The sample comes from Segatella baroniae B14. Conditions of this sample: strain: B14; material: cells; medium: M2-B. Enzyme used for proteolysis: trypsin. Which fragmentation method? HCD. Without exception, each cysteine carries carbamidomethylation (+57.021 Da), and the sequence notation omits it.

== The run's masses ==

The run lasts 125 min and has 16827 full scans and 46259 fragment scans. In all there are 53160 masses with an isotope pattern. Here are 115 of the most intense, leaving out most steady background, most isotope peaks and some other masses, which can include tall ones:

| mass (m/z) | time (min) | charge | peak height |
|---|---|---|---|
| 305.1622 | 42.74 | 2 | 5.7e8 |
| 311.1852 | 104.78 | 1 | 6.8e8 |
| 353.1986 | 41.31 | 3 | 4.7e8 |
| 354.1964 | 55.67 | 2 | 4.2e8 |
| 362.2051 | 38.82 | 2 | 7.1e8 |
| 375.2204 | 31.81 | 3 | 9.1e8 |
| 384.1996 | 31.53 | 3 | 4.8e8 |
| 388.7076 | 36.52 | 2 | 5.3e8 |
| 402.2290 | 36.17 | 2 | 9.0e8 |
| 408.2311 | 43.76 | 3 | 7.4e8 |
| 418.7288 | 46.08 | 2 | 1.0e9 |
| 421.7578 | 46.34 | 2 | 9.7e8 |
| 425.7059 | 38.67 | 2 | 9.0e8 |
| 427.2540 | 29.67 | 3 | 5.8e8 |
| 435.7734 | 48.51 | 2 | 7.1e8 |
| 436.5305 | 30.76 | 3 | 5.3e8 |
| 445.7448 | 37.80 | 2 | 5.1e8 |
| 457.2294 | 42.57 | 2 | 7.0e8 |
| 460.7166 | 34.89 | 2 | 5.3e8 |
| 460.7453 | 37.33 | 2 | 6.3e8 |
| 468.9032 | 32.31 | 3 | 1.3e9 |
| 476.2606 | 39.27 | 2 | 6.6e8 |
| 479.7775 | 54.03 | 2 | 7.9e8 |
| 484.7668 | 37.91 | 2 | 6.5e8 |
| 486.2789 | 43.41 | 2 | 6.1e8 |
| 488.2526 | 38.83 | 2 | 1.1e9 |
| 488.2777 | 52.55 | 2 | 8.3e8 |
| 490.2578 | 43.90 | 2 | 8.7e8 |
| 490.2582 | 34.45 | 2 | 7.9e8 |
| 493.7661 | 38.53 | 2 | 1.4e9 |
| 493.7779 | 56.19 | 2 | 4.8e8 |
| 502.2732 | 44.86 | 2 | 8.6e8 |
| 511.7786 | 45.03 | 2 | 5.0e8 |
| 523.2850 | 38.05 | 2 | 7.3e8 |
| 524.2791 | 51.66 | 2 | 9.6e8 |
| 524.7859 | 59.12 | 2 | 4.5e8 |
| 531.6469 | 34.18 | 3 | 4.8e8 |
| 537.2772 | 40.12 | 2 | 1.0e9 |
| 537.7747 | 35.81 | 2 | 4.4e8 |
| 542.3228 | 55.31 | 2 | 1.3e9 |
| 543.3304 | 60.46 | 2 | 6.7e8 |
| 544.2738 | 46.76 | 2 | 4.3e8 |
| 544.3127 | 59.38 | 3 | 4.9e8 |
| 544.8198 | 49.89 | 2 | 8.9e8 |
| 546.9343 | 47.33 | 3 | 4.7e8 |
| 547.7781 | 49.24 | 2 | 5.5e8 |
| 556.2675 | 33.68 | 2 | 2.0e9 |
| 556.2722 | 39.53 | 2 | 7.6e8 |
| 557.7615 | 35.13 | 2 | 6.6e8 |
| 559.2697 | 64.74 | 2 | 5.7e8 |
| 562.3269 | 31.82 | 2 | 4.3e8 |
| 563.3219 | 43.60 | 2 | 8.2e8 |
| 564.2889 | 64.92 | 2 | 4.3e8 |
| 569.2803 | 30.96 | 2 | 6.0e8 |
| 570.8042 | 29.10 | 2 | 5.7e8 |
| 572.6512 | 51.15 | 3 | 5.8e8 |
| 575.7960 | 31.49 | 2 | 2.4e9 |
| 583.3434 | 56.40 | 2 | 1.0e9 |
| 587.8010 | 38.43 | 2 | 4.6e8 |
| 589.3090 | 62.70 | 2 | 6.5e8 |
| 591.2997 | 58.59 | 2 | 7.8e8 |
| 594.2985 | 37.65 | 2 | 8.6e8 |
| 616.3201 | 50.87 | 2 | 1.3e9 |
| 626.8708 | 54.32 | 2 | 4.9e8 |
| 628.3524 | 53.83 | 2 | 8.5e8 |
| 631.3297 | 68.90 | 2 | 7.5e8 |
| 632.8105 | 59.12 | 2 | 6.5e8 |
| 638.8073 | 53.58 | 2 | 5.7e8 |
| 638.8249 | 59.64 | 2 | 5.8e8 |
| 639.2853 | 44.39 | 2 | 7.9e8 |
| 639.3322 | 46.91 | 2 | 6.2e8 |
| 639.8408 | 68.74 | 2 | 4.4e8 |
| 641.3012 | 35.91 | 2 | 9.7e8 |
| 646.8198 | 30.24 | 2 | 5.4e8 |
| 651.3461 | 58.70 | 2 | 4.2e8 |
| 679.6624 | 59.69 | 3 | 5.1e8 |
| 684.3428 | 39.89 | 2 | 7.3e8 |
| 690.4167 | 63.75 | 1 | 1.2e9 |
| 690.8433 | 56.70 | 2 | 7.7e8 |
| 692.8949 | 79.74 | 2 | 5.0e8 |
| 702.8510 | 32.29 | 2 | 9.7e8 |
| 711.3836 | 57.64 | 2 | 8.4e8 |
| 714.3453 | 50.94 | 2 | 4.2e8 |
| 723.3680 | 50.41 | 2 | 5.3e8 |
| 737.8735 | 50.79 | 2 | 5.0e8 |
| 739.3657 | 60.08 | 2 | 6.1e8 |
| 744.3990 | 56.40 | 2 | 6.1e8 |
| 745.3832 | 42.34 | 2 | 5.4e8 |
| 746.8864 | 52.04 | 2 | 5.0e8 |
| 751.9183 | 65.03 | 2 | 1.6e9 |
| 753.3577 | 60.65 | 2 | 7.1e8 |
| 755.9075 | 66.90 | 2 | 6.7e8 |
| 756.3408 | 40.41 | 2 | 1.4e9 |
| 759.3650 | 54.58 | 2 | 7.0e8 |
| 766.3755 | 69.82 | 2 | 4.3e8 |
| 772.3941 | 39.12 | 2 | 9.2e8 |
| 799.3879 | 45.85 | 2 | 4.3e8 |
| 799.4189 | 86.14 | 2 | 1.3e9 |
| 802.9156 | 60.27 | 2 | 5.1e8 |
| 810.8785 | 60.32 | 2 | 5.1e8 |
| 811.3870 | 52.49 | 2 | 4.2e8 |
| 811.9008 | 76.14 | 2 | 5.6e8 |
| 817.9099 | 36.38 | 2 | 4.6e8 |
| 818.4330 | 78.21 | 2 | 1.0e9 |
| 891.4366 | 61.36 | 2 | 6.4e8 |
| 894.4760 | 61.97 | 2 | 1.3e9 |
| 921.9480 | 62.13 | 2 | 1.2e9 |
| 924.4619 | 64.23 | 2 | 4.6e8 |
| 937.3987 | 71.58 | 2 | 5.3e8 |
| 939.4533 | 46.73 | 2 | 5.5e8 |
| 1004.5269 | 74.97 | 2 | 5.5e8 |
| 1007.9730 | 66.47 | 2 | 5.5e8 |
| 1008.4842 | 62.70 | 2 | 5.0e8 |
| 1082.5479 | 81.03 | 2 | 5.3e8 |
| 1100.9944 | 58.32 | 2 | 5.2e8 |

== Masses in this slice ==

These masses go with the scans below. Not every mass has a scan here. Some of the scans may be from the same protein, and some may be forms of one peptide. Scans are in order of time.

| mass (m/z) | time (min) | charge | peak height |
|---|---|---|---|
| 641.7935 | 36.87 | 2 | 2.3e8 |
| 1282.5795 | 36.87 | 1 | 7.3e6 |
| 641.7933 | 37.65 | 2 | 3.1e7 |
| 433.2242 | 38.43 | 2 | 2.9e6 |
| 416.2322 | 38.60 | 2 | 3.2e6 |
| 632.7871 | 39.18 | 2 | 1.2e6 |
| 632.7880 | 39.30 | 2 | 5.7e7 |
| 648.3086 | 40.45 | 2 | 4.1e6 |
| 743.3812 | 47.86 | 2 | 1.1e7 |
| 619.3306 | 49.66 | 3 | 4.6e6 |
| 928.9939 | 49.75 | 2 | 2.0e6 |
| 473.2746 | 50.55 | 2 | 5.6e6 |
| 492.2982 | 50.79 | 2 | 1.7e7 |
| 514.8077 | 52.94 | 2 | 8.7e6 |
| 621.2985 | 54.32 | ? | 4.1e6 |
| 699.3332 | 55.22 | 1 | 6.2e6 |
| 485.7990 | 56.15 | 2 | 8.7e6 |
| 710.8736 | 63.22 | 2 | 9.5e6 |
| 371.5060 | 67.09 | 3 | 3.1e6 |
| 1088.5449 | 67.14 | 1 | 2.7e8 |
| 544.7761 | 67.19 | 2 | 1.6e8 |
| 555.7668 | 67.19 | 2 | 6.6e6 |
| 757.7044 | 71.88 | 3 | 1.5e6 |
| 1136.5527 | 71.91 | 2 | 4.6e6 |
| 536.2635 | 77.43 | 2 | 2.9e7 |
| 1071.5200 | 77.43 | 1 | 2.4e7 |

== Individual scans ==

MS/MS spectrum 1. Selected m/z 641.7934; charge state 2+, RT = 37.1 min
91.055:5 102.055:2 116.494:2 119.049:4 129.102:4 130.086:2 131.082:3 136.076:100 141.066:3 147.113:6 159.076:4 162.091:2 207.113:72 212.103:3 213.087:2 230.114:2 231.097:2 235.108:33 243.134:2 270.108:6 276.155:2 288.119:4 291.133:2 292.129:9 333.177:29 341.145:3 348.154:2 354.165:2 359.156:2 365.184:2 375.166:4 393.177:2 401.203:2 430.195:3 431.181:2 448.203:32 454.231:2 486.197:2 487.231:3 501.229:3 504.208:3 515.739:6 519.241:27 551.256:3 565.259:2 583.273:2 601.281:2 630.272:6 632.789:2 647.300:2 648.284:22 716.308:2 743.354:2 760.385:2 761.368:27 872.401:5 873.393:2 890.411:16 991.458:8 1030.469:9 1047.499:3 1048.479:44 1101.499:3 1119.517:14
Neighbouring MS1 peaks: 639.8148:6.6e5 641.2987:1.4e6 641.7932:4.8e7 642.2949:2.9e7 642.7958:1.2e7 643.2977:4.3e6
Possible identities:
- YAGTELEAN[Deamidated]GEK	99%
From: Co-chaperonin GroES (groS, D8DZI5, Segatella baroniae)
Ion assignments: 147.11 -> y1+, 276.16 -> y2+, 333.18 -> y3+, 448.20 -> y4+, 519.24 -> y5+, 648.28 -> y6+, 761.37 -> y7+, 890.41 -> y8+, 991.46 -> y9+, 1048.48 -> y10+, 1119.52 -> y11+, 235.11 -> b2+, 292.13 -> b3+, 393.18 -> b4+, 129.10 -> y1-H2O+, 130.09 -> y1-NH3+, 430.20 -> y4-H2O+, 431.18 -> y4-NH3+, 501.23 -> y5-H2O+, 630.27 -> y6-H2O+, 743.35 -> y7-H2O+, 872.40 -> y8-H2O+, 487.23 -> y9-H2O++, 1030.47 -> y10-H2O+, 515.74 -> y10-H2O++, 1101.50 -> y11-H2O+, 551.26 -> y11-H2O++, 375.17 -> b4-H2O+, 504.21 -> b5-H2O+, 207.11 -> a2+, 365.18 -> a4+, 632.79 -> parent-H2O++, 131.08 -> internal-GT-CO, 141.07 -> internal-GT-H2O, 159.08 -> internal-GT, 212.10 -> internal-AGT-H2O, 213.09 -> internal-TE-H2O, 230.11 -> internal-AGT, 231.10 -> internal-TE, 243.13 -> internal-EL, 270.11 -> internal-GTE-H2O, 288.12 -> internal-GTE, 359.16 -> internal-AGTE, 401.20 -> internal-GTEL, 102.06 -> immonium E, 136.08 -> immonium Y

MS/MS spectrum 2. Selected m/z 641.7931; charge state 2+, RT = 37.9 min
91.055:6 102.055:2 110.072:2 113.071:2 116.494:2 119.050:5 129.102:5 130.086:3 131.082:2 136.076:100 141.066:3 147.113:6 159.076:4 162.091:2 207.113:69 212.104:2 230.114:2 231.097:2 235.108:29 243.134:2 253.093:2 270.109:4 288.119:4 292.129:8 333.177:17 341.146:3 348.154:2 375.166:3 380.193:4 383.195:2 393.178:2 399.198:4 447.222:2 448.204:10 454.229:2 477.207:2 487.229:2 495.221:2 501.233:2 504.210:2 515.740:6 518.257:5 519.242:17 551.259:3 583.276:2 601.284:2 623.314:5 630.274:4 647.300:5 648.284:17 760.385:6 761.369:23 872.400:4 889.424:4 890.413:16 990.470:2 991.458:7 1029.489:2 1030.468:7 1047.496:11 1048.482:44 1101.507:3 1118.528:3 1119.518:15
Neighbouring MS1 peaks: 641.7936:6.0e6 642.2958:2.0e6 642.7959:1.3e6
The same precursor as scan 1. The peaks in common include scan 1's y4+, y5+, y6+, y7+, y8+, y9+, y10+ and y11+.
Possible identities:
- YAGTELEAN[Deamidated]GEK	98%
From: Co-chaperonin GroES (groS, D8DZI5, Segatella baroniae)
Ion assignments: 147.11 -> y1+, 333.18 -> y3+, 448.20 -> y4+, 519.24 -> y5+, 648.28 -> y6+, 761.37 -> y7+, 890.41 -> y8+, 991.46 -> y9+, 1048.48 -> y10+, 1119.52 -> y11+, 235.11 -> b2+, 292.13 -> b3+, 393.18 -> b4+, 129.10 -> y1-H2O+, 130.09 -> y1-NH3+, 501.23 -> y5-H2O+, 630.27 -> y6-H2O+, 872.40 -> y8-H2O+, 487.23 -> y9-H2O++, 1030.47 -> y10-H2O+, 515.74 -> y10-H2O++, 1101.51 -> y11-H2O+, 551.26 -> y11-H2O++, 375.17 -> b4-H2O+, 504.21 -> b5-H2O+, 207.11 -> a2+, 131.08 -> internal-GT-CO, 141.07 -> internal-GT-H2O, 159.08 -> internal-GT, 212.10 -> internal-AGT-H2O, 230.11 -> internal-AGT, 231.10 -> internal-TE, 243.13 -> internal-EL, 270.11 -> internal-GTE-H2O, 288.12 -> internal-GTE, 102.06 -> immonium E, 136.08 -> immonium Y

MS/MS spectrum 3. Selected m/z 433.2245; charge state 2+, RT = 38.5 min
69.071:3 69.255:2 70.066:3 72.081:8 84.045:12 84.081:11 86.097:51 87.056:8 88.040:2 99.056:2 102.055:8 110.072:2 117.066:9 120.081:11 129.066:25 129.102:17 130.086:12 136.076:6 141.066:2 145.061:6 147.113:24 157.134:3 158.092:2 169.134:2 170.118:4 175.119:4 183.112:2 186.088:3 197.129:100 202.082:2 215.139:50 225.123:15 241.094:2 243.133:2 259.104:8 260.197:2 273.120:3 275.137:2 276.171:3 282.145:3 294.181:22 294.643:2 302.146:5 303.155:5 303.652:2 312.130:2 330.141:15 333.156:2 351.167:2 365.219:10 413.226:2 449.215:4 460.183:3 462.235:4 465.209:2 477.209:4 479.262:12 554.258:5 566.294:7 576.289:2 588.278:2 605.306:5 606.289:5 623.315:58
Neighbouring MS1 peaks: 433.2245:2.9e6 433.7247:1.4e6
Possible identities:
- EIGSNAFK	99%
From: Cell surface protein (PBR_2644, D8DX21, Segatella baroniae)
Ion assignments: 147.11 -> y1+, 294.18 -> y2+, 365.22 -> y3+, 479.26 -> y4+, 566.29 -> y5+, 623.32 -> y6+, 243.13 -> b2+, 129.10 -> y1-H2O+, 130.09 -> y1-NH3+, 276.17 -> y2-H2O+, 462.24 -> y4-NH3+, 275.14 -> y5-NH3++, 605.31 -> y6-H2O+, 606.29 -> y6-NH3+, 303.16 -> y6-H2O++, 303.65 -> y6-NH3++, 225.12 -> b2-H2O+, 282.15 -> b3-H2O+, 554.26 -> b6-H2O+, 102.06 -> a1+, 215.14 -> a2+, 117.07 -> internal-GS-CO, 145.06 -> internal-GS, 158.09 -> internal-NA-CO, 186.09 -> internal-NA, 202.08 -> internal-SN, 241.09 -> internal-GSN-H2O, 259.10 -> internal-GSN, 273.12 -> internal-SNA, 330.14 -> internal-GSNA, 333.16 -> internal-NAF, 84.05 -> immonium E-H2O, 84.08 -> immonium K-NH3, 86.10 -> immonium L/I, 87.06 -> immonium N, 120.08 -> immonium F

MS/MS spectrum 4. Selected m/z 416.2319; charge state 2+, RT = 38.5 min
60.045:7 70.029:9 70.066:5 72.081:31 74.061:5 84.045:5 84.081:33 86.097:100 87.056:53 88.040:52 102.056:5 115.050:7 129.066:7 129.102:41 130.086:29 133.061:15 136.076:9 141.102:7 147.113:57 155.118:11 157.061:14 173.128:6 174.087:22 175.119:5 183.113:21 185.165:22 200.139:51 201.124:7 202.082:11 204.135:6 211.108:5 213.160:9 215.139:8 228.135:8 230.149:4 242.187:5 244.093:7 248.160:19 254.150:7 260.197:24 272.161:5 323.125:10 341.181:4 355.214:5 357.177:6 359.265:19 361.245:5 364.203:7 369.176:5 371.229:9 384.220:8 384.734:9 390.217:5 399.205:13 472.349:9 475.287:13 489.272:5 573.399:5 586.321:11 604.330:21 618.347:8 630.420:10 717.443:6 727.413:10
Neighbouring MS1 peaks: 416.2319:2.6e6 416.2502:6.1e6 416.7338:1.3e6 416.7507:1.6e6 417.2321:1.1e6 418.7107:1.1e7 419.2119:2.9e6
Possible identities:
- NLENLTK	98%
From: Conserved domain protein (PBR_1035, D8DSV4, Segatella baroniae)
Ion assignments: 147.11 -> y1+, 248.16 -> y2+, 361.25 -> y3+, 475.29 -> y4+, 604.33 -> y5+, 228.14 -> b2+, 357.18 -> b3+, 129.10 -> y1-H2O+, 130.09 -> y1-NH3+, 230.15 -> y2-H2O+, 586.32 -> y5-H2O+, 211.11 -> b2-NH3+, 87.06 -> a1+, 200.14 -> a2+, 74.06 -> immonium T, 84.05 -> immonium E-H2O, 84.08 -> immonium K-NH3, 86.10 -> immonium L/I, 102.06 -> immonium E
Apparently also in the isolation window: NSGTIVLK [z=2] - 202.08 -> b2+, 260.20 -> y2+, 359.27 -> y3+, 472.35 -> y4+, 573.40 -> y5+, 630.42 -> y6+

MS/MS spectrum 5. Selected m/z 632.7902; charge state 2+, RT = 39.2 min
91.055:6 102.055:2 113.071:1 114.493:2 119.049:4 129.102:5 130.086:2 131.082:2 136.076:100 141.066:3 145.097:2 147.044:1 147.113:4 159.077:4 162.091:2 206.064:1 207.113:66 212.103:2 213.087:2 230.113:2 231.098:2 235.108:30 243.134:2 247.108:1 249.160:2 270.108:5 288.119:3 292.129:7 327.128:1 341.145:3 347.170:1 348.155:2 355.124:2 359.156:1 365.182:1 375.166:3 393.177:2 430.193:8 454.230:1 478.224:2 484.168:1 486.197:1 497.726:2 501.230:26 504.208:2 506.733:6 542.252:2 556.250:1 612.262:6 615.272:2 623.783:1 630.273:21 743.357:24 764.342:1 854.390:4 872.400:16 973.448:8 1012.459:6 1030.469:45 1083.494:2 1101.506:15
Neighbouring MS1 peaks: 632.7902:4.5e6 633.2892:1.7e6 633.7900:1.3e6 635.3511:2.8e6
Compared with scan 2, this peptide measures about 18.01 Da lighter. Shared peaks include scan 2's b2+, b3+, b4+ and y1+. Shifted by that mass: that scan's y4+ to 430.19, y5+ to 501.23, y6+ to 630.27, y7+ to 743.36, y8+ to 872.40.
Possible identities:
- YAGTELEAN[Ammonia-loss]GEK	70%
From: Co-chaperonin GroES (groS, D8DZI5, Segatella baroniae), if the peptide is right
Ion assignments: 147.11 -> y1+, 430.19 -> y4+, 501.23 -> y5+, 630.27 -> y6+, 743.36 -> y7+, 872.40 -> y8+, 973.45 -> y9+, 1030.47 -> y10+, 1101.51 -> y11+, 235.11 -> b2+, 292.13 -> b3+, 393.18 -> b4+, 764.34 -> b7+, 129.10 -> y1-H2O+, 130.09 -> y1-NH3+, 612.26 -> y6-H2O+, 854.39 -> y8-H2O+, 478.22 -> y9-H2O++, 1012.46 -> y10-H2O+, 506.73 -> y10-H2O++, 1083.49 -> y11-H2O+, 542.25 -> y11-H2O++, 375.17 -> b4-H2O+, 504.21 -> b5-H2O+, 207.11 -> a2+, 365.18 -> a4+, 623.78 -> parent-H2O++, 131.08 -> internal-GT-CO, 141.07 -> internal-GT-H2O, 159.08 -> internal-GT, 212.10 -> internal-AGT-H2O, 213.09 -> internal-TE-H2O, 230.11 -> internal-AGT, 231.10 -> internal-TE, 243.13 -> internal-EL, 270.11 -> internal-GTE-H2O, 288.12 -> internal-GTE, 355.12 -> internal-EAN[Ammonia-loss]G, 359.16 -> internal-AGTE, 102.06 -> immonium E, 136.08 -> immonium Y

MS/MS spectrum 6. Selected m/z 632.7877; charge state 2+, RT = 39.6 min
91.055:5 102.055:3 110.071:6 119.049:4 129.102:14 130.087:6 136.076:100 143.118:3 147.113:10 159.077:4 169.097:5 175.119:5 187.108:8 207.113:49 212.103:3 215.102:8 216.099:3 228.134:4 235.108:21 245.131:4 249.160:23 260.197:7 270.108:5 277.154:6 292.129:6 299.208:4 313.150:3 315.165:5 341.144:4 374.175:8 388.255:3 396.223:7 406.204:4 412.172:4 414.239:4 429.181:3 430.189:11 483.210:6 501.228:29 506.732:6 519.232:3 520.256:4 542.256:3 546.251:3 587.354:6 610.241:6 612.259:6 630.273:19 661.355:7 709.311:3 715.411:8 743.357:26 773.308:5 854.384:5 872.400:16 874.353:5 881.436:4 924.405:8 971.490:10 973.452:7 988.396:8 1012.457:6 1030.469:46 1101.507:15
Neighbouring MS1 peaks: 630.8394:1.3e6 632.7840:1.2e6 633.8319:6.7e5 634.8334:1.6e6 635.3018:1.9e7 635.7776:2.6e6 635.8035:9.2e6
Compared with scan 2, the neutral mass is about 18.01 Da lighter. Recurring here: that scan's b2+, b3+ and y1+. Moved by the same mass: scan 2's y4+ to 430.19, y5+ to 501.23, y6+ to 630.27, y7+ to 743.36, y8+ to 872.40.
Possible identities:
- YAGTELEAN[Ammonia-loss]GEK	75%
From: Co-chaperonin GroES (groS, D8DZI5, Segatella baroniae), if the peptide is right
Ion assignments: 147.11 -> y1+, 430.19 -> y4+, 501.23 -> y5+, 630.27 -> y6+, 743.36 -> y7+, 872.40 -> y8+, 973.45 -> y9+, 1030.47 -> y10+, 1101.51 -> y11+, 235.11 -> b2+, 292.13 -> b3+, 129.10 -> y1-H2O+, 130.09 -> y1-NH3+, 315.17 -> y3-H2O+, 612.26 -> y6-H2O+, 854.38 -> y8-H2O+, 1012.46 -> y10-H2O+, 506.73 -> y10-H2O++, 542.26 -> y11-H2O++, 207.11 -> a2+, 159.08 -> internal-GT, 102.06 -> immonium E, 136.08 -> immonium Y

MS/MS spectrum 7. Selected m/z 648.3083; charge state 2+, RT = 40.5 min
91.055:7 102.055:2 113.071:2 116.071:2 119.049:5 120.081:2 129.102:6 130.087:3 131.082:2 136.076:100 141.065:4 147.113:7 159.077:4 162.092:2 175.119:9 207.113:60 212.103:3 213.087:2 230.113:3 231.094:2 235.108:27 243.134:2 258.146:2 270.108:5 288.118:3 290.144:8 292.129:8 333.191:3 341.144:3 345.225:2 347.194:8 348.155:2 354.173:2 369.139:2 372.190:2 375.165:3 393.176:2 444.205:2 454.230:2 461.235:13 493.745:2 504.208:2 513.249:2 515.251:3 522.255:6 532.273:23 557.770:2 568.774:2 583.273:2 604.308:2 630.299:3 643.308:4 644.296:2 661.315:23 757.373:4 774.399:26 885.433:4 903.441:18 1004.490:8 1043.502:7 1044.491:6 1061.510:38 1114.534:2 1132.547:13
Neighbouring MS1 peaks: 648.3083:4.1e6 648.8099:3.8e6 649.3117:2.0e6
Compared with scan 1, this peptide measures about 13.03 Da heavier. Shared peaks include scan 1's b2+, b3+, b4+ and y1+. Shifted by that mass: that scan's y4+ to 461.24, y5+ to 532.27, y6+ to 661.32, y7+ to 774.40, y8+ to 903.44.
Possible identities:
- YAGTELEANGE[Methyl]K	80%
From: Co-chaperonin GroES (groS, D8DZI5, Segatella baroniae), if the peptide is right
Ion assignments: 147.11 -> y1+, 347.19 -> y3+, 461.24 -> y4+, 532.27 -> y5+, 661.32 -> y6+, 774.40 -> y7+, 903.44 -> y8+, 1004.49 -> y9+, 1061.51 -> y10+, 1132.55 -> y11+, 235.11 -> b2+, 292.13 -> b3+, 393.18 -> b4+, 129.10 -> y1-H2O+, 130.09 -> y1-NH3+, 444.21 -> y4-NH3+, 515.25 -> y5-NH3+, 643.31 -> y6-H2O+, 757.37 -> y7-NH3+, 885.43 -> y8-H2O+, 493.75 -> y9-H2O++, 1043.50 -> y10-H2O+, 1044.49 -> y10-NH3+, 522.26 -> y10-H2O++, 1114.53 -> y11-H2O+, 557.77 -> y11-H2O++, 375.17 -> b4-H2O+, 504.21 -> b5-H2O+, 207.11 -> a2+, 131.08 -> internal-GT-CO, 141.07 -> internal-GT-H2O, 159.08 -> internal-GT, 212.10 -> internal-AGT-H2O, 230.11 -> internal-AGT, 243.13 -> internal-EL, 270.11 -> internal-GTE-H2O, 288.12 -> internal-GTE, 102.06 -> immonium E, 136.08 -> immonium Y

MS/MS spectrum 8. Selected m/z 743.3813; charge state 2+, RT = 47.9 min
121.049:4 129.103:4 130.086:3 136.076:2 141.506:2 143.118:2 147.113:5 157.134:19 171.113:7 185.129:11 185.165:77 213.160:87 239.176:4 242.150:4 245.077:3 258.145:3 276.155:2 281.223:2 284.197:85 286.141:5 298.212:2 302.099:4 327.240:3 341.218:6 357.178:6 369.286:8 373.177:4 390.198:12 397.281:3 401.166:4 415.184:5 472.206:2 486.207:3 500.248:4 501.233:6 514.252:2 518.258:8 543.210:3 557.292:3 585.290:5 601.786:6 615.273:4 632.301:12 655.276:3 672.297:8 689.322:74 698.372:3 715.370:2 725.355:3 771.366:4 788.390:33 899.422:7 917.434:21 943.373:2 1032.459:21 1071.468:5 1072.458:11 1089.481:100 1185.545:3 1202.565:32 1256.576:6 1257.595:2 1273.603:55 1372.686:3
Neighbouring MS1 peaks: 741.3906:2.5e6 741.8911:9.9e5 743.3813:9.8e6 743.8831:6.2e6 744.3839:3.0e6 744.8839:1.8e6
Possible identities:
- IVALGDEVGNQNEK	99%
From: Cell surface protein (PBR_2644, D8DX21, Segatella baroniae)
Ion assignments: 147.11 -> y1+, 276.16 -> y2+, 390.20 -> y3+, 518.26 -> y4+, 632.30 -> y5+, 689.32 -> y6+, 788.39 -> y7+, 917.43 -> y8+, 1032.46 -> y9+, 1089.48 -> y10+, 1202.57 -> y11+, 601.79 -> y11++, 1273.60 -> y12+, 213.16 -> b2+, 284.20 -> b3+, 397.28 -> b4+, 698.37 -> b7+, 129.10 -> y1-H2O+, 130.09 -> y1-NH3+, 258.15 -> y2-H2O+, 500.25 -> y4-H2O+, 501.23 -> y4-NH3+, 615.27 -> y5-NH3+, 672.30 -> y6-NH3+, 771.37 -> y7-NH3+, 899.42 -> y8-H2O+, 1071.47 -> y10-H2O+, 1072.46 -> y10-NH3+, 1185.55 -> y11-NH3+, 1256.58 -> y12-NH3+, 185.17 -> a2+, 369.29 -> a4+, 143.12 -> internal-VA-CO, 157.13 -> internal-AL-CO, 171.11 -> internal-VA, 185.13 -> internal-AL, 242.15 -> internal-ALG, 245.08 -> internal-DE, 286.14 -> internal-LGD, 302.10 -> internal-GDE, 341.22 -> internal-VALG, 357.18 -> internal-ALGD, 401.17 -> internal-GDEV, 415.18 -> internal-LGDE

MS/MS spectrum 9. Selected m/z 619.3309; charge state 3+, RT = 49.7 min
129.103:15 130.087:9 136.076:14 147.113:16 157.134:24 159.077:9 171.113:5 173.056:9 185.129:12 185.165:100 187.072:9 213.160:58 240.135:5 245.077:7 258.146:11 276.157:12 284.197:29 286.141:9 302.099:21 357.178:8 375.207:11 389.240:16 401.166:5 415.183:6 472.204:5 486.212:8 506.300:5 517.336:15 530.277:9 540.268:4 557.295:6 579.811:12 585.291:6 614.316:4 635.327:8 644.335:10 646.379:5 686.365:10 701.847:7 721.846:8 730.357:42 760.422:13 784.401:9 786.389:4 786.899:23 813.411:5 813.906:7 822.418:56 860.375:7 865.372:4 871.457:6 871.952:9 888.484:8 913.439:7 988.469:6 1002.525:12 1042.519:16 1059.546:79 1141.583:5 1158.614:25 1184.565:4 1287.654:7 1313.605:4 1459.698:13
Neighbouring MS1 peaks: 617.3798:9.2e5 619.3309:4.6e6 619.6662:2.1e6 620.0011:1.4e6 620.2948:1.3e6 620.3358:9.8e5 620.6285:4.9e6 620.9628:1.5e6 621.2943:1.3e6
Relative to scan 8, the neutral mass is about 370.22 Da heavier. Shared peaks include that scan's b2+, b3+, y1+ and y2+. Moved by the same mass: that scan's y3+ to 760.42 (y6+ here), y4+ to 888.48 (y7+ here), y5+ to 1002.53 (y8+ here), y6+ to 1059.55 (y9+ here), y7+ to 1158.61 (y10+ here).
Possible identities:
- IVALGDEVGNQNEKLEK	99%
From: Cell surface protein (PBR_2644, D8DX21, Segatella baroniae)
Ion assignments: 147.11 -> y1+, 276.16 -> y2+, 389.24 -> y3+, 517.34 -> y4+, 646.38 -> y5+, 760.42 -> y6+, 888.48 -> y7+, 1002.53 -> y8+, 1059.55 -> y9+, 530.28 -> y9++, 1158.61 -> y10+, 579.81 -> y10++, 1287.65 -> y11+, 644.34 -> y11++, 701.85 -> y12++, 1459.70 -> y13+, 730.36 -> y13++, 786.90 -> y14++, 822.42 -> y15++, 871.95 -> y16++, 213.16 -> b2+, 284.20 -> b3+, 129.10 -> y1-H2O+, 130.09 -> y1-NH3+, 258.15 -> y2-H2O+, 871.46 -> y7-NH3+, 1042.52 -> y9-NH3+, 1141.58 -> y10-NH3+, 635.33 -> y11-H2O++, 721.85 -> y13-NH3++, 813.41 -> y15-H2O++, 813.91 -> y15-NH3++, 185.17 -> a2+, 157.13 -> internal-AL-CO, 171.11 -> internal-VA, 173.06 -> internal-GD, 185.13 -> internal-AL, 245.08 -> internal-DE, 286.14 -> internal-LGD, 302.10 -> internal-GDE, 357.18 -> internal-ALGD, 401.17 -> internal-GDEV, 415.18 -> internal-LGDE

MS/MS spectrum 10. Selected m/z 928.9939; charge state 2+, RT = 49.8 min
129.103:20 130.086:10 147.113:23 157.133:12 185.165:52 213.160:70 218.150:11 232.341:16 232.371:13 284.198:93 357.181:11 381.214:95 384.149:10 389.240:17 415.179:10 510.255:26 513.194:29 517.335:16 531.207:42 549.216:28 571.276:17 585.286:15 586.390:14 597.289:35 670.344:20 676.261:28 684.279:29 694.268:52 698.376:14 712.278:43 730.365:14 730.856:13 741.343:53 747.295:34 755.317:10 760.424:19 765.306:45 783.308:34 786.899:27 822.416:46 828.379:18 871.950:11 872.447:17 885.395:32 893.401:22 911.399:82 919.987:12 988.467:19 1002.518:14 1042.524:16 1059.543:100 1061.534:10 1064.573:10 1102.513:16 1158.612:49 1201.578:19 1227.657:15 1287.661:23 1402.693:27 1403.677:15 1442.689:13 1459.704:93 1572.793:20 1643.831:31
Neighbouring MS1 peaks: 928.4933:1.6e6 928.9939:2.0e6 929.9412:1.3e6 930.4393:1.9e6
Possible identities:
- IVALGDEVGNQNEKLEK via the M+1 peak	99%
From: Cell surface protein (PBR_2644, D8DX21, Segatella baroniae)
Ion assignments: 147.11 -> y1+, 389.24 -> y3+, 517.34 -> y4+, 760.42 -> y6+, 1002.52 -> y8+, 1059.54 -> y9+, 1158.61 -> y10+, 1287.66 -> y11+, 1402.69 -> y12+, 1459.70 -> y13+, 1572.79 -> y14+, 786.90 -> y14++, 1643.83 -> y15+, 822.42 -> y15++, 871.95 -> y16++, 213.16 -> b2+, 284.20 -> b3+, 698.38 -> b7+, 129.10 -> y1-H2O+, 130.09 -> y1-NH3+, 1042.52 -> y9-NH3+, 1442.69 -> y13-NH3+, 185.17 -> a2+, 919.99 -> parent-NH3++, 872.45 -> y16++ isotope

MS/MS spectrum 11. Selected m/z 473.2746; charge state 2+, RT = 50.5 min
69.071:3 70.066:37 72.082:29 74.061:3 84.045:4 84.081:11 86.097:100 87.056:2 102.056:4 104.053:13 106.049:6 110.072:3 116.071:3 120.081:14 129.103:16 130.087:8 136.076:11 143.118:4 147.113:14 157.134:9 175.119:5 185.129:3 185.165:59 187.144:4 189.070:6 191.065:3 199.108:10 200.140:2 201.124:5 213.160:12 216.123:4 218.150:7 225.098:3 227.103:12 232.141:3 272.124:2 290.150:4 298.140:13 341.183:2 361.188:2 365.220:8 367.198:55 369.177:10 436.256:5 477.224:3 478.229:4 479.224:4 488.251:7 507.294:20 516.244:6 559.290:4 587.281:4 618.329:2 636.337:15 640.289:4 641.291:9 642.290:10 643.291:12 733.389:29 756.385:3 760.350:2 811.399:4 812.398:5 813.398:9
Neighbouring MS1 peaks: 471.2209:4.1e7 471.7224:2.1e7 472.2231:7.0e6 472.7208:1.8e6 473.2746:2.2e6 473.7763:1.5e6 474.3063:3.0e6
Possible identities:
- VIPEAAFAK	99%
From: Cell surface protein (PBR_2644, D8DX21, Segatella baroniae)
Ion assignments: 147.11 -> y1+, 218.15 -> y2+, 365.22 -> y3+, 436.26 -> y4+, 507.29 -> y5+, 636.34 -> y6+, 733.39 -> y7+, 367.20 -> y7++, 213.16 -> b2+, 129.10 -> y1-H2O+, 130.09 -> y1-NH3+, 200.14 -> y2-H2O+, 201.12 -> y2-NH3+, 618.33 -> y6-H2O+, 185.17 -> a2+, 199.11 -> internal-PE-CO, 227.10 -> internal-PE, 272.12 -> internal-EAA, 290.15 -> internal-AAF, 298.14 -> internal-PEA, 361.19 -> internal-AAFA, 369.18 -> internal-PEAA, 516.24 -> internal-PEAAF, 587.28 -> internal-PEAAFA, 70.07 -> immonium P, 72.08 -> immonium V, 84.05 -> immonium E-H2O, 84.08 -> immonium K-NH3, 86.10 -> immonium L/I, 102.06 -> immonium E, 120.08 -> immonium F

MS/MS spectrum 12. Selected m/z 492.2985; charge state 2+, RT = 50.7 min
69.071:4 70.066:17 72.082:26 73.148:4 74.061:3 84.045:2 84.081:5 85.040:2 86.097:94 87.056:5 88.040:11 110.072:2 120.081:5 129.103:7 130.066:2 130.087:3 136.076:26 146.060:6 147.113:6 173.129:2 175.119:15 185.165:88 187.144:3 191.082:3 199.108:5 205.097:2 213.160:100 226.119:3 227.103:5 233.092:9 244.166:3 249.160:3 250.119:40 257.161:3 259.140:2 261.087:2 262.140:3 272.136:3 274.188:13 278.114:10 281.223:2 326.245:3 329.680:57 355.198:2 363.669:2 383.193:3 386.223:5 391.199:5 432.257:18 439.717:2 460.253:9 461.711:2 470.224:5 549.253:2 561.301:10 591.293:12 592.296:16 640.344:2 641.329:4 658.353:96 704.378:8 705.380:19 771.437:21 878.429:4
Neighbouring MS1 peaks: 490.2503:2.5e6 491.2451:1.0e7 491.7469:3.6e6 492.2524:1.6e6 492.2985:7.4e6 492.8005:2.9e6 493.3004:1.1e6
Possible identities:
- VIIPEGVTR	99%
From: Cell surface protein (PBR_2644, D8DX21, Segatella baroniae)
Ion assignments: 175.12 -> y1+, 432.26 -> y4+, 561.30 -> y5+, 658.35 -> y6+, 329.68 -> y6++, 771.44 -> y7+, 386.22 -> y7++, 213.16 -> b2+, 326.25 -> b3+, 259.14 -> y2-NH3+, 640.34 -> y6-H2O+, 641.33 -> y6-NH3+, 185.17 -> a2+, 199.11 -> internal-PE-CO, 227.10 -> internal-PE, 383.19 -> internal-PEGV, 70.07 -> immonium P, 72.08 -> immonium V, 74.06 -> immonium T, 84.05 -> immonium E-H2O, 86.10 -> immonium L/I
Apparently also in the isolation window: NYLMGEVR [z=2] - 274.19 -> y2+, 278.11 -> b2+, 391.20 -> b3+, 460.25 -> y4+, 591.29 -> y5+, 704.38 -> y6+

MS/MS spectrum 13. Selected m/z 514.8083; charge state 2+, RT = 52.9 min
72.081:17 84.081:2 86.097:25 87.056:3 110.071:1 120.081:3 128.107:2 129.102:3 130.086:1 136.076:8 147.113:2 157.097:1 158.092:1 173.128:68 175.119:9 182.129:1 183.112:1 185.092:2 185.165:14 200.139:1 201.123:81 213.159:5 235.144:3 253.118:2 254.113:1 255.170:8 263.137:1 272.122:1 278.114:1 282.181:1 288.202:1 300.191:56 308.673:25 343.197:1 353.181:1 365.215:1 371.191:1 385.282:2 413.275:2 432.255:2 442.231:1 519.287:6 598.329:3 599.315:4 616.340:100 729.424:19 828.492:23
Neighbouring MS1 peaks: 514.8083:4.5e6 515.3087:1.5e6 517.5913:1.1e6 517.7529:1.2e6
Possible identities:
- SIVIPSSVAR	99%
From: Cell surface protein (PBR_2644, D8DX21, Segatella baroniae)
Ion assignments: 175.12 -> y1+, 432.26 -> y4+, 519.29 -> y5+, 616.34 -> y6+, 308.67 -> y6++, 729.42 -> y7+, 365.22 -> y7++, 828.49 -> y8+, 201.12 -> b2+, 300.19 -> b3+, 413.28 -> b4+, 158.09 -> y1-NH3+, 598.33 -> y6-H2O+, 599.32 -> y6-NH3+, 183.11 -> b2-H2O+, 282.18 -> b3-H2O+, 173.13 -> a2+, 385.28 -> a4+, 157.10 -> internal-PS-CO, 185.09 -> internal-PS, 185.17 -> internal-IV-CO, 213.16 -> internal-IV, 254.11 -> internal-PSS-H2O, 272.12 -> internal-PSS, 371.19 -> internal-PSSV, 442.23 -> internal-PSSVA, 72.08 -> immonium V, 86.10 -> immonium L/I

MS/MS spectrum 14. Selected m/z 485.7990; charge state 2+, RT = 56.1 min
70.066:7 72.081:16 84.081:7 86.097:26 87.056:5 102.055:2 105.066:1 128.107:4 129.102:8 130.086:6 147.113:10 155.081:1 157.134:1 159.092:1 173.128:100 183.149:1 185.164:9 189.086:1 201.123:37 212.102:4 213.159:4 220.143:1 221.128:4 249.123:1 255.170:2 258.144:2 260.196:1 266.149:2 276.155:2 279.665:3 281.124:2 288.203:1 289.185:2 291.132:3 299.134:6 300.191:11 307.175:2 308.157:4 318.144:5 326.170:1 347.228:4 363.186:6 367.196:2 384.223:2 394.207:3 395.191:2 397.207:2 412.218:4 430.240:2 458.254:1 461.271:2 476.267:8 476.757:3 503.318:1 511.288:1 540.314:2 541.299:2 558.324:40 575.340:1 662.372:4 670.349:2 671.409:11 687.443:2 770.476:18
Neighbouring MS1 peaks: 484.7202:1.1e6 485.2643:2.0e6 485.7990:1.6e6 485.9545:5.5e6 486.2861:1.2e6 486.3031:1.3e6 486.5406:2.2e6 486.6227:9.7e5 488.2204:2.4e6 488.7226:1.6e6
Possible identities:
- SIVLPNSLK	99%
From: Cell surface protein (PBR_2644, D8DX21, Segatella baroniae)
Ion assignments: 147.11 -> y1+, 260.20 -> y2+, 347.23 -> y3+, 461.27 -> y4+, 558.32 -> y5+, 279.67 -> y5++, 671.41 -> y6+, 770.48 -> y7+, 201.12 -> b2+, 300.19 -> b3+, 129.10 -> y1-H2O+, 130.09 -> y1-NH3+, 540.31 -> y5-H2O+, 541.30 -> y5-NH3+, 173.13 -> a2+, 185.16 -> internal-IV-CO, 212.10 -> internal-PN, 213.16 -> internal-IV, 281.12 -> internal-PNS-H2O, 299.13 -> internal-PNS, 412.22 -> internal-LPNS, 70.07 -> immonium P, 72.08 -> immonium V, 84.08 -> immonium K-NH3, 86.10 -> immonium L/I, 87.06 -> immonium N
Apparently also in the isolation window: KGEALNGVALTIAAK [z=3] - 289.19 -> y3+, 503.32 -> y5+, 670.35 -> b7+, 687.44 -> y7+

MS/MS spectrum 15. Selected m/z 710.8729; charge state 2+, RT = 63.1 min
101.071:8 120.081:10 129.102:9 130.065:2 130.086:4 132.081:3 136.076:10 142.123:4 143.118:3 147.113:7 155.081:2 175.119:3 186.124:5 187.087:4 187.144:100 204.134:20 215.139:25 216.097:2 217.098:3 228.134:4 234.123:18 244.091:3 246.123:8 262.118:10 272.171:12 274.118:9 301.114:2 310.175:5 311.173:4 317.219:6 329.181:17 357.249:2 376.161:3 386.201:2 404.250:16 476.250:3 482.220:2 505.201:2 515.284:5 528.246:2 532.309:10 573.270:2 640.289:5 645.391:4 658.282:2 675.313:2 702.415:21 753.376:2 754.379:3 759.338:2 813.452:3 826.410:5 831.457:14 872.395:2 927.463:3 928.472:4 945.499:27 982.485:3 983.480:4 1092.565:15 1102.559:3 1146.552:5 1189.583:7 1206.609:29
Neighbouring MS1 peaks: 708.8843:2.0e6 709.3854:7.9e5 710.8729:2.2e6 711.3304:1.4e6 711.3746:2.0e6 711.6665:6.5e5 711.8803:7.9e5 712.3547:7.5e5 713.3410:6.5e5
Possible identities:
- TINFNEGLQSIGK	99%
From: Cell surface protein (PBR_2644, D8DX21, Segatella baroniae)
Ion assignments: 147.11 -> y1+, 204.13 -> y2+, 317.22 -> y3+, 404.25 -> y4+, 532.31 -> y5+, 645.39 -> y6+, 702.42 -> y7+, 831.46 -> y8+, 945.50 -> y9+, 1092.57 -> y10+, 1206.61 -> y11+, 215.14 -> b2+, 329.18 -> b3+, 476.25 -> b4+, 129.10 -> y1-H2O+, 130.09 -> y1-NH3+, 186.12 -> y2-H2O+, 515.28 -> y5-NH3+, 813.45 -> y8-H2O+, 928.47 -> y9-NH3+, 1189.58 -> y11-NH3+, 311.17 -> b3-H2O+, 573.27 -> b5-NH3+, 187.14 -> a2+, 216.10 -> internal-QS, 228.13 -> internal-IN, 234.12 -> internal-NF-CO, 244.09 -> internal-NE, 262.12 -> internal-NF, 301.11 -> internal-NEG, 376.16 -> internal-NFN, 386.20 -> internal-GLQS, 505.20 -> internal-NFNE, 101.07 -> immonium Q, 120.08 -> immonium F

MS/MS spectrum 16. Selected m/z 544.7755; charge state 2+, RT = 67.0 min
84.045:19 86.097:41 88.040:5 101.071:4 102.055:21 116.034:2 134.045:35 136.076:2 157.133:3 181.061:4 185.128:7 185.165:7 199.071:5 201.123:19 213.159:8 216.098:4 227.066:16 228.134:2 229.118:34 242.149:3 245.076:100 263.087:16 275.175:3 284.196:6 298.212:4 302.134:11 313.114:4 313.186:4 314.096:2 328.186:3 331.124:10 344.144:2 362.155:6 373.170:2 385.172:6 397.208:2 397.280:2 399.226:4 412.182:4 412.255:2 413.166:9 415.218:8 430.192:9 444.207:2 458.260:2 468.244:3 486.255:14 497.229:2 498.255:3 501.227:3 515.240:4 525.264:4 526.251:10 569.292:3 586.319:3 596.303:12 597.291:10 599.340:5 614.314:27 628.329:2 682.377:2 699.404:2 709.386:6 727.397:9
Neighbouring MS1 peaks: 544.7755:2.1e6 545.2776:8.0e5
Possible identities:
- QSDVLAIVED	99%
From: Co-chaperonin GroES (groS, D8DZI5, Segatella baroniae)
Ion assignments: 134.05 -> y1+, 263.09 -> y2+, 362.16 -> y3+, 216.10 -> b2+, 331.12 -> b3+, 430.19 -> b4+, 614.31 -> b6+, 727.40 -> b7+, 116.03 -> y1-H2O+, 245.08 -> y2-H2O+, 344.14 -> y3-H2O+, 199.07 -> b2-NH3+, 313.11 -> b3-H2O+, 314.10 -> b3-NH3+, 412.18 -> b4-H2O+, 413.17 -> b4-NH3+, 525.26 -> b5-H2O+, 526.25 -> b5-NH3+, 596.30 -> b6-H2O+, 597.29 -> b6-NH3+, 709.39 -> b7-H2O+, 101.07 -> a1+, 586.32 -> a6+, 699.40 -> a7+, 157.13 -> internal-LA-CO, 185.13 -> internal-LA, 185.17 -> internal-VL-CO, 201.12 -> internal-VE-CO, 213.16 -> internal-VL, 229.12 -> internal-VE, 284.20 -> internal-VLA, 298.21 -> internal-LAI, 302.13 -> internal-SDV, 328.19 -> internal-DVL, 397.28 -> internal-VLAI, 399.23 -> internal-DVLA, 415.22 -> internal-SDVL, 84.05 -> immonium E-H2O, 86.10 -> immonium L/I, 88.04 -> immonium D, 102.06 -> immonium E

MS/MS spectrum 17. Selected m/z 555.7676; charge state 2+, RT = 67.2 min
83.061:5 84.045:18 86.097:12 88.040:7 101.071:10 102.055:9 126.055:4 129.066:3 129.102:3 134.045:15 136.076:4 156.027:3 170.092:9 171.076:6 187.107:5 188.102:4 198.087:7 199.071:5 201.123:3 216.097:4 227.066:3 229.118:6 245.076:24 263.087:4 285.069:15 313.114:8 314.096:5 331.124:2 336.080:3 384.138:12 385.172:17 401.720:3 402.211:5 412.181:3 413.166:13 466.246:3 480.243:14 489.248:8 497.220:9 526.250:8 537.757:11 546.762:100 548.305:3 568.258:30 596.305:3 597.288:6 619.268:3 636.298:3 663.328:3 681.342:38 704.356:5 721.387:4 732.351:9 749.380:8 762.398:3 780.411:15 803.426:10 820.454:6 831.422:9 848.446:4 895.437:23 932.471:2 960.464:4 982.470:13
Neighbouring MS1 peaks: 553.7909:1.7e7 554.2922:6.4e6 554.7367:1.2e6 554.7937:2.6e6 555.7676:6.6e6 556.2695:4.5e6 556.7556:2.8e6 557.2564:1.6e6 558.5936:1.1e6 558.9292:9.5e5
Compared with scan 16, this peptide measures about 21.98 Da heavier. The peaks in common include that scan's b2+, b3+ and y1+. Moved by the same mass: scan 16's y2+ to 285.07, y3+ to 384.14.
Possible identities:
- QSDVLAIVED and a sodium ion in place of a proton (+21.982 Da), position not fixed by the fragments	90%
From: Co-chaperonin GroES (groS, D8DZI5, Segatella baroniae)
Ion assignments: 134.05 -> y1+, 285.07 -> y2+, 384.14 -> y3+, 497.22 -> y4+, 568.26 -> y5+, 681.34 -> y6+, 780.41 -> y7+, 895.44 -> y8+, 982.47 -> y9+, 216.10 -> b2+, 331.12 -> b3+, 663.33 -> y6-H2O+, 762.40 -> y7-H2O+, 198.09 -> b2-H2O+, 199.07 -> b2-NH3+, 313.11 -> b3-H2O+, 314.10 -> b3-NH3+, 412.18 -> b4-H2O+, 413.17 -> b4-NH3+, 526.25 -> b5-NH3+, 596.31 -> b6-H2O+, 597.29 -> b6-NH3+, 960.46 -> b9-NH3+, 101.07 -> a1+, 188.10 -> a2+, 546.76 -> parent-H2O++, 84.05 -> immonium Q-NH3, 86.10 -> immonium L/I, 88.04 -> immonium D

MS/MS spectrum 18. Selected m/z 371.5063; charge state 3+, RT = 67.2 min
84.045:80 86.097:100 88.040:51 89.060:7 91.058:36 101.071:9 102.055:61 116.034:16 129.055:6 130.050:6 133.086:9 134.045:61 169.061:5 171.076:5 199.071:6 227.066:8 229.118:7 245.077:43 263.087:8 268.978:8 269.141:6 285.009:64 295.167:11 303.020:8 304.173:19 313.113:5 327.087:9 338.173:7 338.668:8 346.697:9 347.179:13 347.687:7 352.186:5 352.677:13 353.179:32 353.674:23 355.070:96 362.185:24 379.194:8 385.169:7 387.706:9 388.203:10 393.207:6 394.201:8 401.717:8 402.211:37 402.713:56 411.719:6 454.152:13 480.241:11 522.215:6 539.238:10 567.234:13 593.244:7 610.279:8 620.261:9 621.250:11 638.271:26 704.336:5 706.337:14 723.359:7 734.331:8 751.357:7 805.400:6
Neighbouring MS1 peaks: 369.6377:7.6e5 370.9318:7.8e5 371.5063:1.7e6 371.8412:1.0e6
Compared with scan 16, the neutral mass is about 23.96 Da heavier. The peaks in common include that scan's y1+ and y2+. Moved by the same mass: that scan's b4+ to 454.15, b6+ to 638.27, b7+ to 751.36.
Possible identities:
- QSDVLAIVED and an aluminium ion in place of three protons (+23.958 Da), position not fixed by the fragments	90%
From: Co-chaperonin GroES (groS, D8DZI5, Segatella baroniae)
Ion assignments: 134.05 -> y1+, 263.09 -> y2+, 454.15 -> b4+, 567.23 -> b5+, 638.27 -> b6+, 751.36 -> b7+, 116.03 -> y1-H2O+, 245.08 -> y2-H2O+, 199.07 -> b2-NH3+, 620.26 -> b6-H2O+, 621.25 -> b6-NH3+, 734.33 -> b7-NH3+, 101.07 -> a1+, 327.09 -> a3+, 539.24 -> a5+, 610.28 -> a6+, 723.36 -> a7+, 84.05 -> immonium E-H2O, 86.10 -> immonium L/I, 88.04 -> immonium D, 102.06 -> immonium E

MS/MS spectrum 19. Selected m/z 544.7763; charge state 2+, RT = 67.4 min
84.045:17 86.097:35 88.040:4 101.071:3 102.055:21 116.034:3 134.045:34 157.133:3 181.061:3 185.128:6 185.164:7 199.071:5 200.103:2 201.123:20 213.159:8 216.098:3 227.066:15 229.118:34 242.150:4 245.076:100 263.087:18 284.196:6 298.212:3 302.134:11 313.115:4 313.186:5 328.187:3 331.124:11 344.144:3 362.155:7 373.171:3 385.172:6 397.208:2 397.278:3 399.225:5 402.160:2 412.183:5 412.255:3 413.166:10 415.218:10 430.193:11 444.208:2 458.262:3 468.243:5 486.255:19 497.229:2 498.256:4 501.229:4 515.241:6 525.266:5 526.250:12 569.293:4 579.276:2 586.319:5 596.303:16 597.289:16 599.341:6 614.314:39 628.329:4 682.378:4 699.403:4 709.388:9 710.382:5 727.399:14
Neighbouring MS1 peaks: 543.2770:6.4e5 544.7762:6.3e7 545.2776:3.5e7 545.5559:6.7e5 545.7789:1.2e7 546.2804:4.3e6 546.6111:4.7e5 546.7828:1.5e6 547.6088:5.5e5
The same precursor as scan 16 and at about the same time. Recurring here: that scan's b2+, b3+, b4+, b6+, b7+, y1+, y2+ and y3+.
Possible identities:
- QSDVLAIVED	99%
From: Co-chaperonin GroES (groS, D8DZI5, Segatella baroniae)
Ion assignments: 134.05 -> y1+, 263.09 -> y2+, 362.16 -> y3+, 216.10 -> b2+, 331.12 -> b3+, 430.19 -> b4+, 614.31 -> b6+, 727.40 -> b7+, 116.03 -> y1-H2O+, 245.08 -> y2-H2O+, 344.14 -> y3-H2O+, 199.07 -> b2-NH3+, 313.12 -> b3-H2O+, 412.18 -> b4-H2O+, 413.17 -> b4-NH3+, 525.27 -> b5-H2O+, 526.25 -> b5-NH3+, 596.30 -> b6-H2O+, 597.29 -> b6-NH3+, 709.39 -> b7-H2O+, 101.07 -> a1+, 586.32 -> a6+, 699.40 -> a7+, 157.13 -> internal-LA-CO, 185.13 -> internal-LA, 185.16 -> internal-VL-CO, 201.12 -> internal-VE-CO, 213.16 -> internal-VL, 229.12 -> internal-VE, 284.20 -> internal-VLA, 298.21 -> internal-LAI, 302.13 -> internal-SDV, 328.19 -> internal-DVL, 397.28 -> internal-VLAI, 399.23 -> internal-DVLA, 415.22 -> internal-SDVL, 84.05 -> immonium E-H2O, 86.10 -> immonium L/I, 88.04 -> immonium D, 102.06 -> immonium E

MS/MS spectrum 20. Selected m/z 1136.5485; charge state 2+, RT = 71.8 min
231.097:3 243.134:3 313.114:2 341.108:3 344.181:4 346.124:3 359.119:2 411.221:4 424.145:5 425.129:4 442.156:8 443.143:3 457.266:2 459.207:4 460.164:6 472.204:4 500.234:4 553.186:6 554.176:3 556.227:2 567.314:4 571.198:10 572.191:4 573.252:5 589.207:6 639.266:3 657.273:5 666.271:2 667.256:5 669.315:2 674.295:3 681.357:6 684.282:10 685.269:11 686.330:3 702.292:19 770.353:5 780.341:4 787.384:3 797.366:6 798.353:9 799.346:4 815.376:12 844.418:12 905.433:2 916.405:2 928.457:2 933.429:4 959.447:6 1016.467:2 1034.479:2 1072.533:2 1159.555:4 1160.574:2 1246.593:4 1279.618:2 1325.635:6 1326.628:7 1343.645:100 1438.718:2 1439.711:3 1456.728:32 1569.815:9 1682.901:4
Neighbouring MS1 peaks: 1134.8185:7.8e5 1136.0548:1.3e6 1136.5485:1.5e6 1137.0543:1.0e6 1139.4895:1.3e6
Possible identities:
- ENDTELIIPSSIDYNGVTYK via the M+1 peak	99%
From: Cell surface protein (PBR_2644, D8DX21, Segatella baroniae)
Ion assignments: 411.22 -> y3+, 567.31 -> y5+, 681.36 -> y6+, 844.42 -> y7+, 959.45 -> y8+, 1072.53 -> y9+, 1159.56 -> y10+, 1246.59 -> y11+, 1343.65 -> y12+, 1456.73 -> y13+, 1569.82 -> y14+, 1682.90 -> y15+, 359.12 -> b3+, 460.16 -> b4+, 589.21 -> b5+, 702.29 -> b6+, 815.38 -> b7+, 928.46 -> b8+, 1325.64 -> y12-H2O+, 1326.63 -> y12-NH3+, 1438.72 -> y13-H2O+, 1439.71 -> y13-NH3+, 341.11 -> b3-H2O+, 442.16 -> b4-H2O+, 443.14 -> b4-NH3+, 571.20 -> b5-H2O+, 572.19 -> b5-NH3+, 684.28 -> b6-H2O+, 685.27 -> b6-NH3+, 797.37 -> b7-H2O+, 798.35 -> b7-NH3+, 674.30 -> a6+, 787.38 -> a7+, 231.10 -> internal-TE, 243.13 -> internal-EL, 344.18 -> internal-TEL, 346.12 -> internal-DTE, 457.27 -> internal-TELI, 459.21 -> internal-DTEL, 500.23 -> internal-PSSID

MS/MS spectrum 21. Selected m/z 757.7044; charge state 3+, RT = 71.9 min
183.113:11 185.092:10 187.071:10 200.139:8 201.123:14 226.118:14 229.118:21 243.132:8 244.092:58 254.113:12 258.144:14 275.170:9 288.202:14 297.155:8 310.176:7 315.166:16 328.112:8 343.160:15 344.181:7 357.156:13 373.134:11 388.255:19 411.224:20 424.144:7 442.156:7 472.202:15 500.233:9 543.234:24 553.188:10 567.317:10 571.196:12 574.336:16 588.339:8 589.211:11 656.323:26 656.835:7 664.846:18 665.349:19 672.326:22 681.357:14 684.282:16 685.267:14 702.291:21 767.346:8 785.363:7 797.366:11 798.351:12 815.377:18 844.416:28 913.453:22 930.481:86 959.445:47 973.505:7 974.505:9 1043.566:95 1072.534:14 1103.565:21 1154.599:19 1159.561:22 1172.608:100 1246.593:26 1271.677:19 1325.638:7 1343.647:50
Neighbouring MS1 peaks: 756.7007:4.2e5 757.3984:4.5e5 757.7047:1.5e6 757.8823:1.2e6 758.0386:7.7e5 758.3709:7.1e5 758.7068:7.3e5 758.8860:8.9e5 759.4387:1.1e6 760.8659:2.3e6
Possible identities:
- ENDTELIIPSSIDYNGVTYK	99%
From: Cell surface protein (PBR_2644, D8DX21, Segatella baroniae)
Ion assignments: 310.18 -> y2+, 411.22 -> y3+, 567.32 -> y5+, 681.36 -> y6+, 844.42 -> y7+, 959.45 -> y8+, 1072.53 -> y9+, 1159.56 -> y10+, 1246.59 -> y11+, 1343.65 -> y12+, 672.33 -> y12++, 244.09 -> b2+, 589.21 -> b5+, 702.29 -> b6+, 815.38 -> b7+, 1325.64 -> y12-H2O+, 442.16 -> b4-H2O+, 571.20 -> b5-H2O+, 684.28 -> b6-H2O+, 685.27 -> b6-NH3+, 797.37 -> b7-H2O+, 798.35 -> b7-NH3+, 258.14 -> internal-GVT, 344.18 -> internal-TEL, 500.23 -> internal-PSSID

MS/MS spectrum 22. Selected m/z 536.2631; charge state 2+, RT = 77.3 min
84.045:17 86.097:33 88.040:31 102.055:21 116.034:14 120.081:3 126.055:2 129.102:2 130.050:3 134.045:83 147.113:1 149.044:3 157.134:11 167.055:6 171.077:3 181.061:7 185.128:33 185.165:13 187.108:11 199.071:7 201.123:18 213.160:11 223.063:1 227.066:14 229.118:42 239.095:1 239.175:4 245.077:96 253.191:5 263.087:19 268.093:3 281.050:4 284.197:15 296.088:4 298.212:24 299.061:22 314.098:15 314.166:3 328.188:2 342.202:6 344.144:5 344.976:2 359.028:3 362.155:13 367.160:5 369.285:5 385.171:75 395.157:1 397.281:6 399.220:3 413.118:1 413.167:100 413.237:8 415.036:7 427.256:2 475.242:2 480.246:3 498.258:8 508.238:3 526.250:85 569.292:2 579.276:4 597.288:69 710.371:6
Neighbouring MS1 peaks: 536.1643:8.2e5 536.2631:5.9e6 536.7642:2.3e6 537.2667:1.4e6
Relative to scan 16, the neutral mass is about 17.02 Da lighter. Recurring here: scan 16's y1+, y2+ and y3+. Shifted by that mass: that scan's b2+ to 199.07, b3+ to 314.10, b4+ to 413.17, b6+ to 597.29, b7+ to 710.37.
Possible identities:
- [Gln->pyro-Glu]-QSDVLAIVED	99%
From: Co-chaperonin GroES (groS, D8DZI5, Segatella baroniae)
Ion assignments: 134.05 -> y1+, 263.09 -> y2+, 362.16 -> y3+, 475.24 -> y4+, 199.07 -> b2+, 314.10 -> b3+, 413.17 -> b4+, 526.25 -> b5+, 597.29 -> b6+, 710.37 -> b7+, 116.03 -> y1-H2O+, 245.08 -> y2-H2O+, 344.14 -> y3-H2O+, 181.06 -> b2-H2O+, 296.09 -> b3-H2O+, 395.16 -> b4-H2O+, 508.24 -> b5-H2O+, 579.28 -> b6-H2O+, 84.05 -> a1+, 171.08 -> a2+, 385.17 -> a4+, 498.26 -> a5+, 569.29 -> a6+, 157.13 -> internal-LA-CO, 185.13 -> internal-LA, 185.17 -> internal-VL-CO, 201.12 -> internal-VE-CO, 213.16 -> internal-VL, 229.12 -> internal-VE, 284.20 -> internal-VLA, 298.21 -> internal-LAI, 328.19 -> internal-DVL, 342.20 -> internal-IVE, 397.28 -> internal-VLAI, 399.22 -> internal-DVLA, 413.24 -> internal-AIVE, 86.10 -> immonium L/I, 88.04 -> immonium D, 102.06 -> immonium E

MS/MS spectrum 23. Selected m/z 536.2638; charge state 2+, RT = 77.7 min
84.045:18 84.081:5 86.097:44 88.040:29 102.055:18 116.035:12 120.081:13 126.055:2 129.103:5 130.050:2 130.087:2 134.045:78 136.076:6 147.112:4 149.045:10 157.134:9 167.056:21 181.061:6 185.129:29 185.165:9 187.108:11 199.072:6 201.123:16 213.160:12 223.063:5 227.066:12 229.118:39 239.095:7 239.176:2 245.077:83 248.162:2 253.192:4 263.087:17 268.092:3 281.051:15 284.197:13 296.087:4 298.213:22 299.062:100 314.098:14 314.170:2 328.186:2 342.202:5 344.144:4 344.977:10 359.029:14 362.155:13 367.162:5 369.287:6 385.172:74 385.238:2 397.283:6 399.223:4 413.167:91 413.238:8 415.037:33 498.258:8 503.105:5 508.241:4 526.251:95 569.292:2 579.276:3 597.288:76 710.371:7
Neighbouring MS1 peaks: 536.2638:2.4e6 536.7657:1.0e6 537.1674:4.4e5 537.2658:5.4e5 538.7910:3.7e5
Same precursor as scan 22 and at about the same time. Shared peaks include that scan's b3+, b4+, b5+, b6+, b7+, y1+, y2+ and y3+.
Possible identities:
- [Gln->pyro-Glu]-QSDVLAIVED	99%
From: Co-chaperonin GroES (groS, D8DZI5, Segatella baroniae)
Ion assignments: 134.05 -> y1+, 263.09 -> y2+, 362.16 -> y3+, 199.07 -> b2+, 314.10 -> b3+, 413.17 -> b4+, 526.25 -> b5+, 597.29 -> b6+, 710.37 -> b7+, 116.04 -> y1-H2O+, 245.08 -> y2-H2O+, 344.14 -> y3-H2O+, 181.06 -> b2-H2O+, 296.09 -> b3-H2O+, 508.24 -> b5-H2O+, 579.28 -> b6-H2O+, 84.05 -> a1+, 385.17 -> a4+, 498.26 -> a5+, 569.29 -> a6+, 157.13 -> internal-LA-CO, 185.13 -> internal-LA, 185.17 -> internal-VL-CO, 201.12 -> internal-VE-CO, 213.16 -> internal-VL, 229.12 -> internal-VE, 284.20 -> internal-VLA, 298.21 -> internal-LAI, 328.19 -> internal-DVL, 342.20 -> internal-IVE, 397.28 -> internal-VLAI, 399.22 -> internal-DVLA, 413.24 -> internal-AIVE, 86.10 -> immonium L/I, 88.04 -> immonium D, 102.06 -> immonium E

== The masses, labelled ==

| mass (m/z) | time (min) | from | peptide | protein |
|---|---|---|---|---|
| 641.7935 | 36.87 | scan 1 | YAGTELEAN[Deamidated]GEK | groS |
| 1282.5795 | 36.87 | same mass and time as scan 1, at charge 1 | YAGTELEAN[Deamidated]GEK | groS |
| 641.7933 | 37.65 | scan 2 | YAGTELEAN[Deamidated]GEK | groS |
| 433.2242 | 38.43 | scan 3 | EIGSNAFK | Cell surface protein (D8DX21) |
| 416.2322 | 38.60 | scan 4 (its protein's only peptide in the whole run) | NLENLTK | Conserved domain protein (D8DSV4) (rests on one peptide) |
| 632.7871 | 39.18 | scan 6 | YAGTELEAN[Ammonia-loss]GEK (uncertain) | groS, if the peptide is right |
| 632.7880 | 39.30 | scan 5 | YAGTELEAN[Ammonia-loss]GEK (uncertain) | groS, if the peptide is right |
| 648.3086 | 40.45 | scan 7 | YAGTELEANGE[Methyl]K (uncertain) | groS, if the peptide is right |
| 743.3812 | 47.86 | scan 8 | IVALGDEVGNQNEK | Cell surface protein (D8DX21) |
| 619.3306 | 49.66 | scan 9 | IVALGDEVGNQNEKLEK | Cell surface protein (D8DX21) |
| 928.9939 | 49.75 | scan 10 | IVALGDEVGNQNEKLEK via the M+1 peak | Cell surface protein (D8DX21) |
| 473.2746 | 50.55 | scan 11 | VIPEAAFAK | Cell surface protein (D8DX21) |
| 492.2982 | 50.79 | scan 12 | VIIPEGVTR | Cell surface protein (D8DX21) |
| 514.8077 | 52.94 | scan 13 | SIVIPSSVAR | Cell surface protein (D8DX21) |
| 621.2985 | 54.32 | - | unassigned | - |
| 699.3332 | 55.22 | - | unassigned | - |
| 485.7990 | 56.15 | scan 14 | SIVLPNSLK | Cell surface protein (D8DX21) |
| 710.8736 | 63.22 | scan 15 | TINFNEGLQSIGK | Cell surface protein (D8DX21) |
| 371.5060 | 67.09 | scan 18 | QSDVLAIVED and an aluminium ion in place of three protons (+23.958 Da), position not fixed by the fragments | groS |
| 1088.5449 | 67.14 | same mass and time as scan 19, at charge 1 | QSDVLAIVED | groS |
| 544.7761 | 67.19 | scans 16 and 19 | QSDVLAIVED | groS |
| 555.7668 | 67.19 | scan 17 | QSDVLAIVED + a sodium ion in place of a proton (+21.982 Da) (site open) | groS |
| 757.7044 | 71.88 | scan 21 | ENDTELIIPSSIDYNGVTYK | Cell surface protein (D8DX21) |
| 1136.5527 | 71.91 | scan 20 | ENDTELIIPSSIDYNGVTYK via the M+1 peak | Cell surface protein (D8DX21) |
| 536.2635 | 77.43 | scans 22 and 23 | [Gln->pyro-Glu]-QSDVLAIVED | groS |
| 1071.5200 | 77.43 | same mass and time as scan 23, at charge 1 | [Gln->pyro-Glu]-QSDVLAIVED | groS |

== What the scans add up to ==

- Scans 1, 2, 16, 17, 18, 19, 22 and 23: 2 peptides of Co-chaperonin GroES (groS, D8DZI5, Segatella baroniae). These scans cover residues 64-75 and 81-90 of its 90 residues. Scans 5, 6 and 7 may belong here too.
- Scans 3, 8, 9, 10, 11, 12, 13, 14, 15, 20 and 21: 9 peptides of Cell surface protein (PBR_2644, D8DX21, Segatella baroniae). These scans cover residues 70-115, 136-143, 173-182, 219-231, 242-250 and 274-282 of its 406 residues.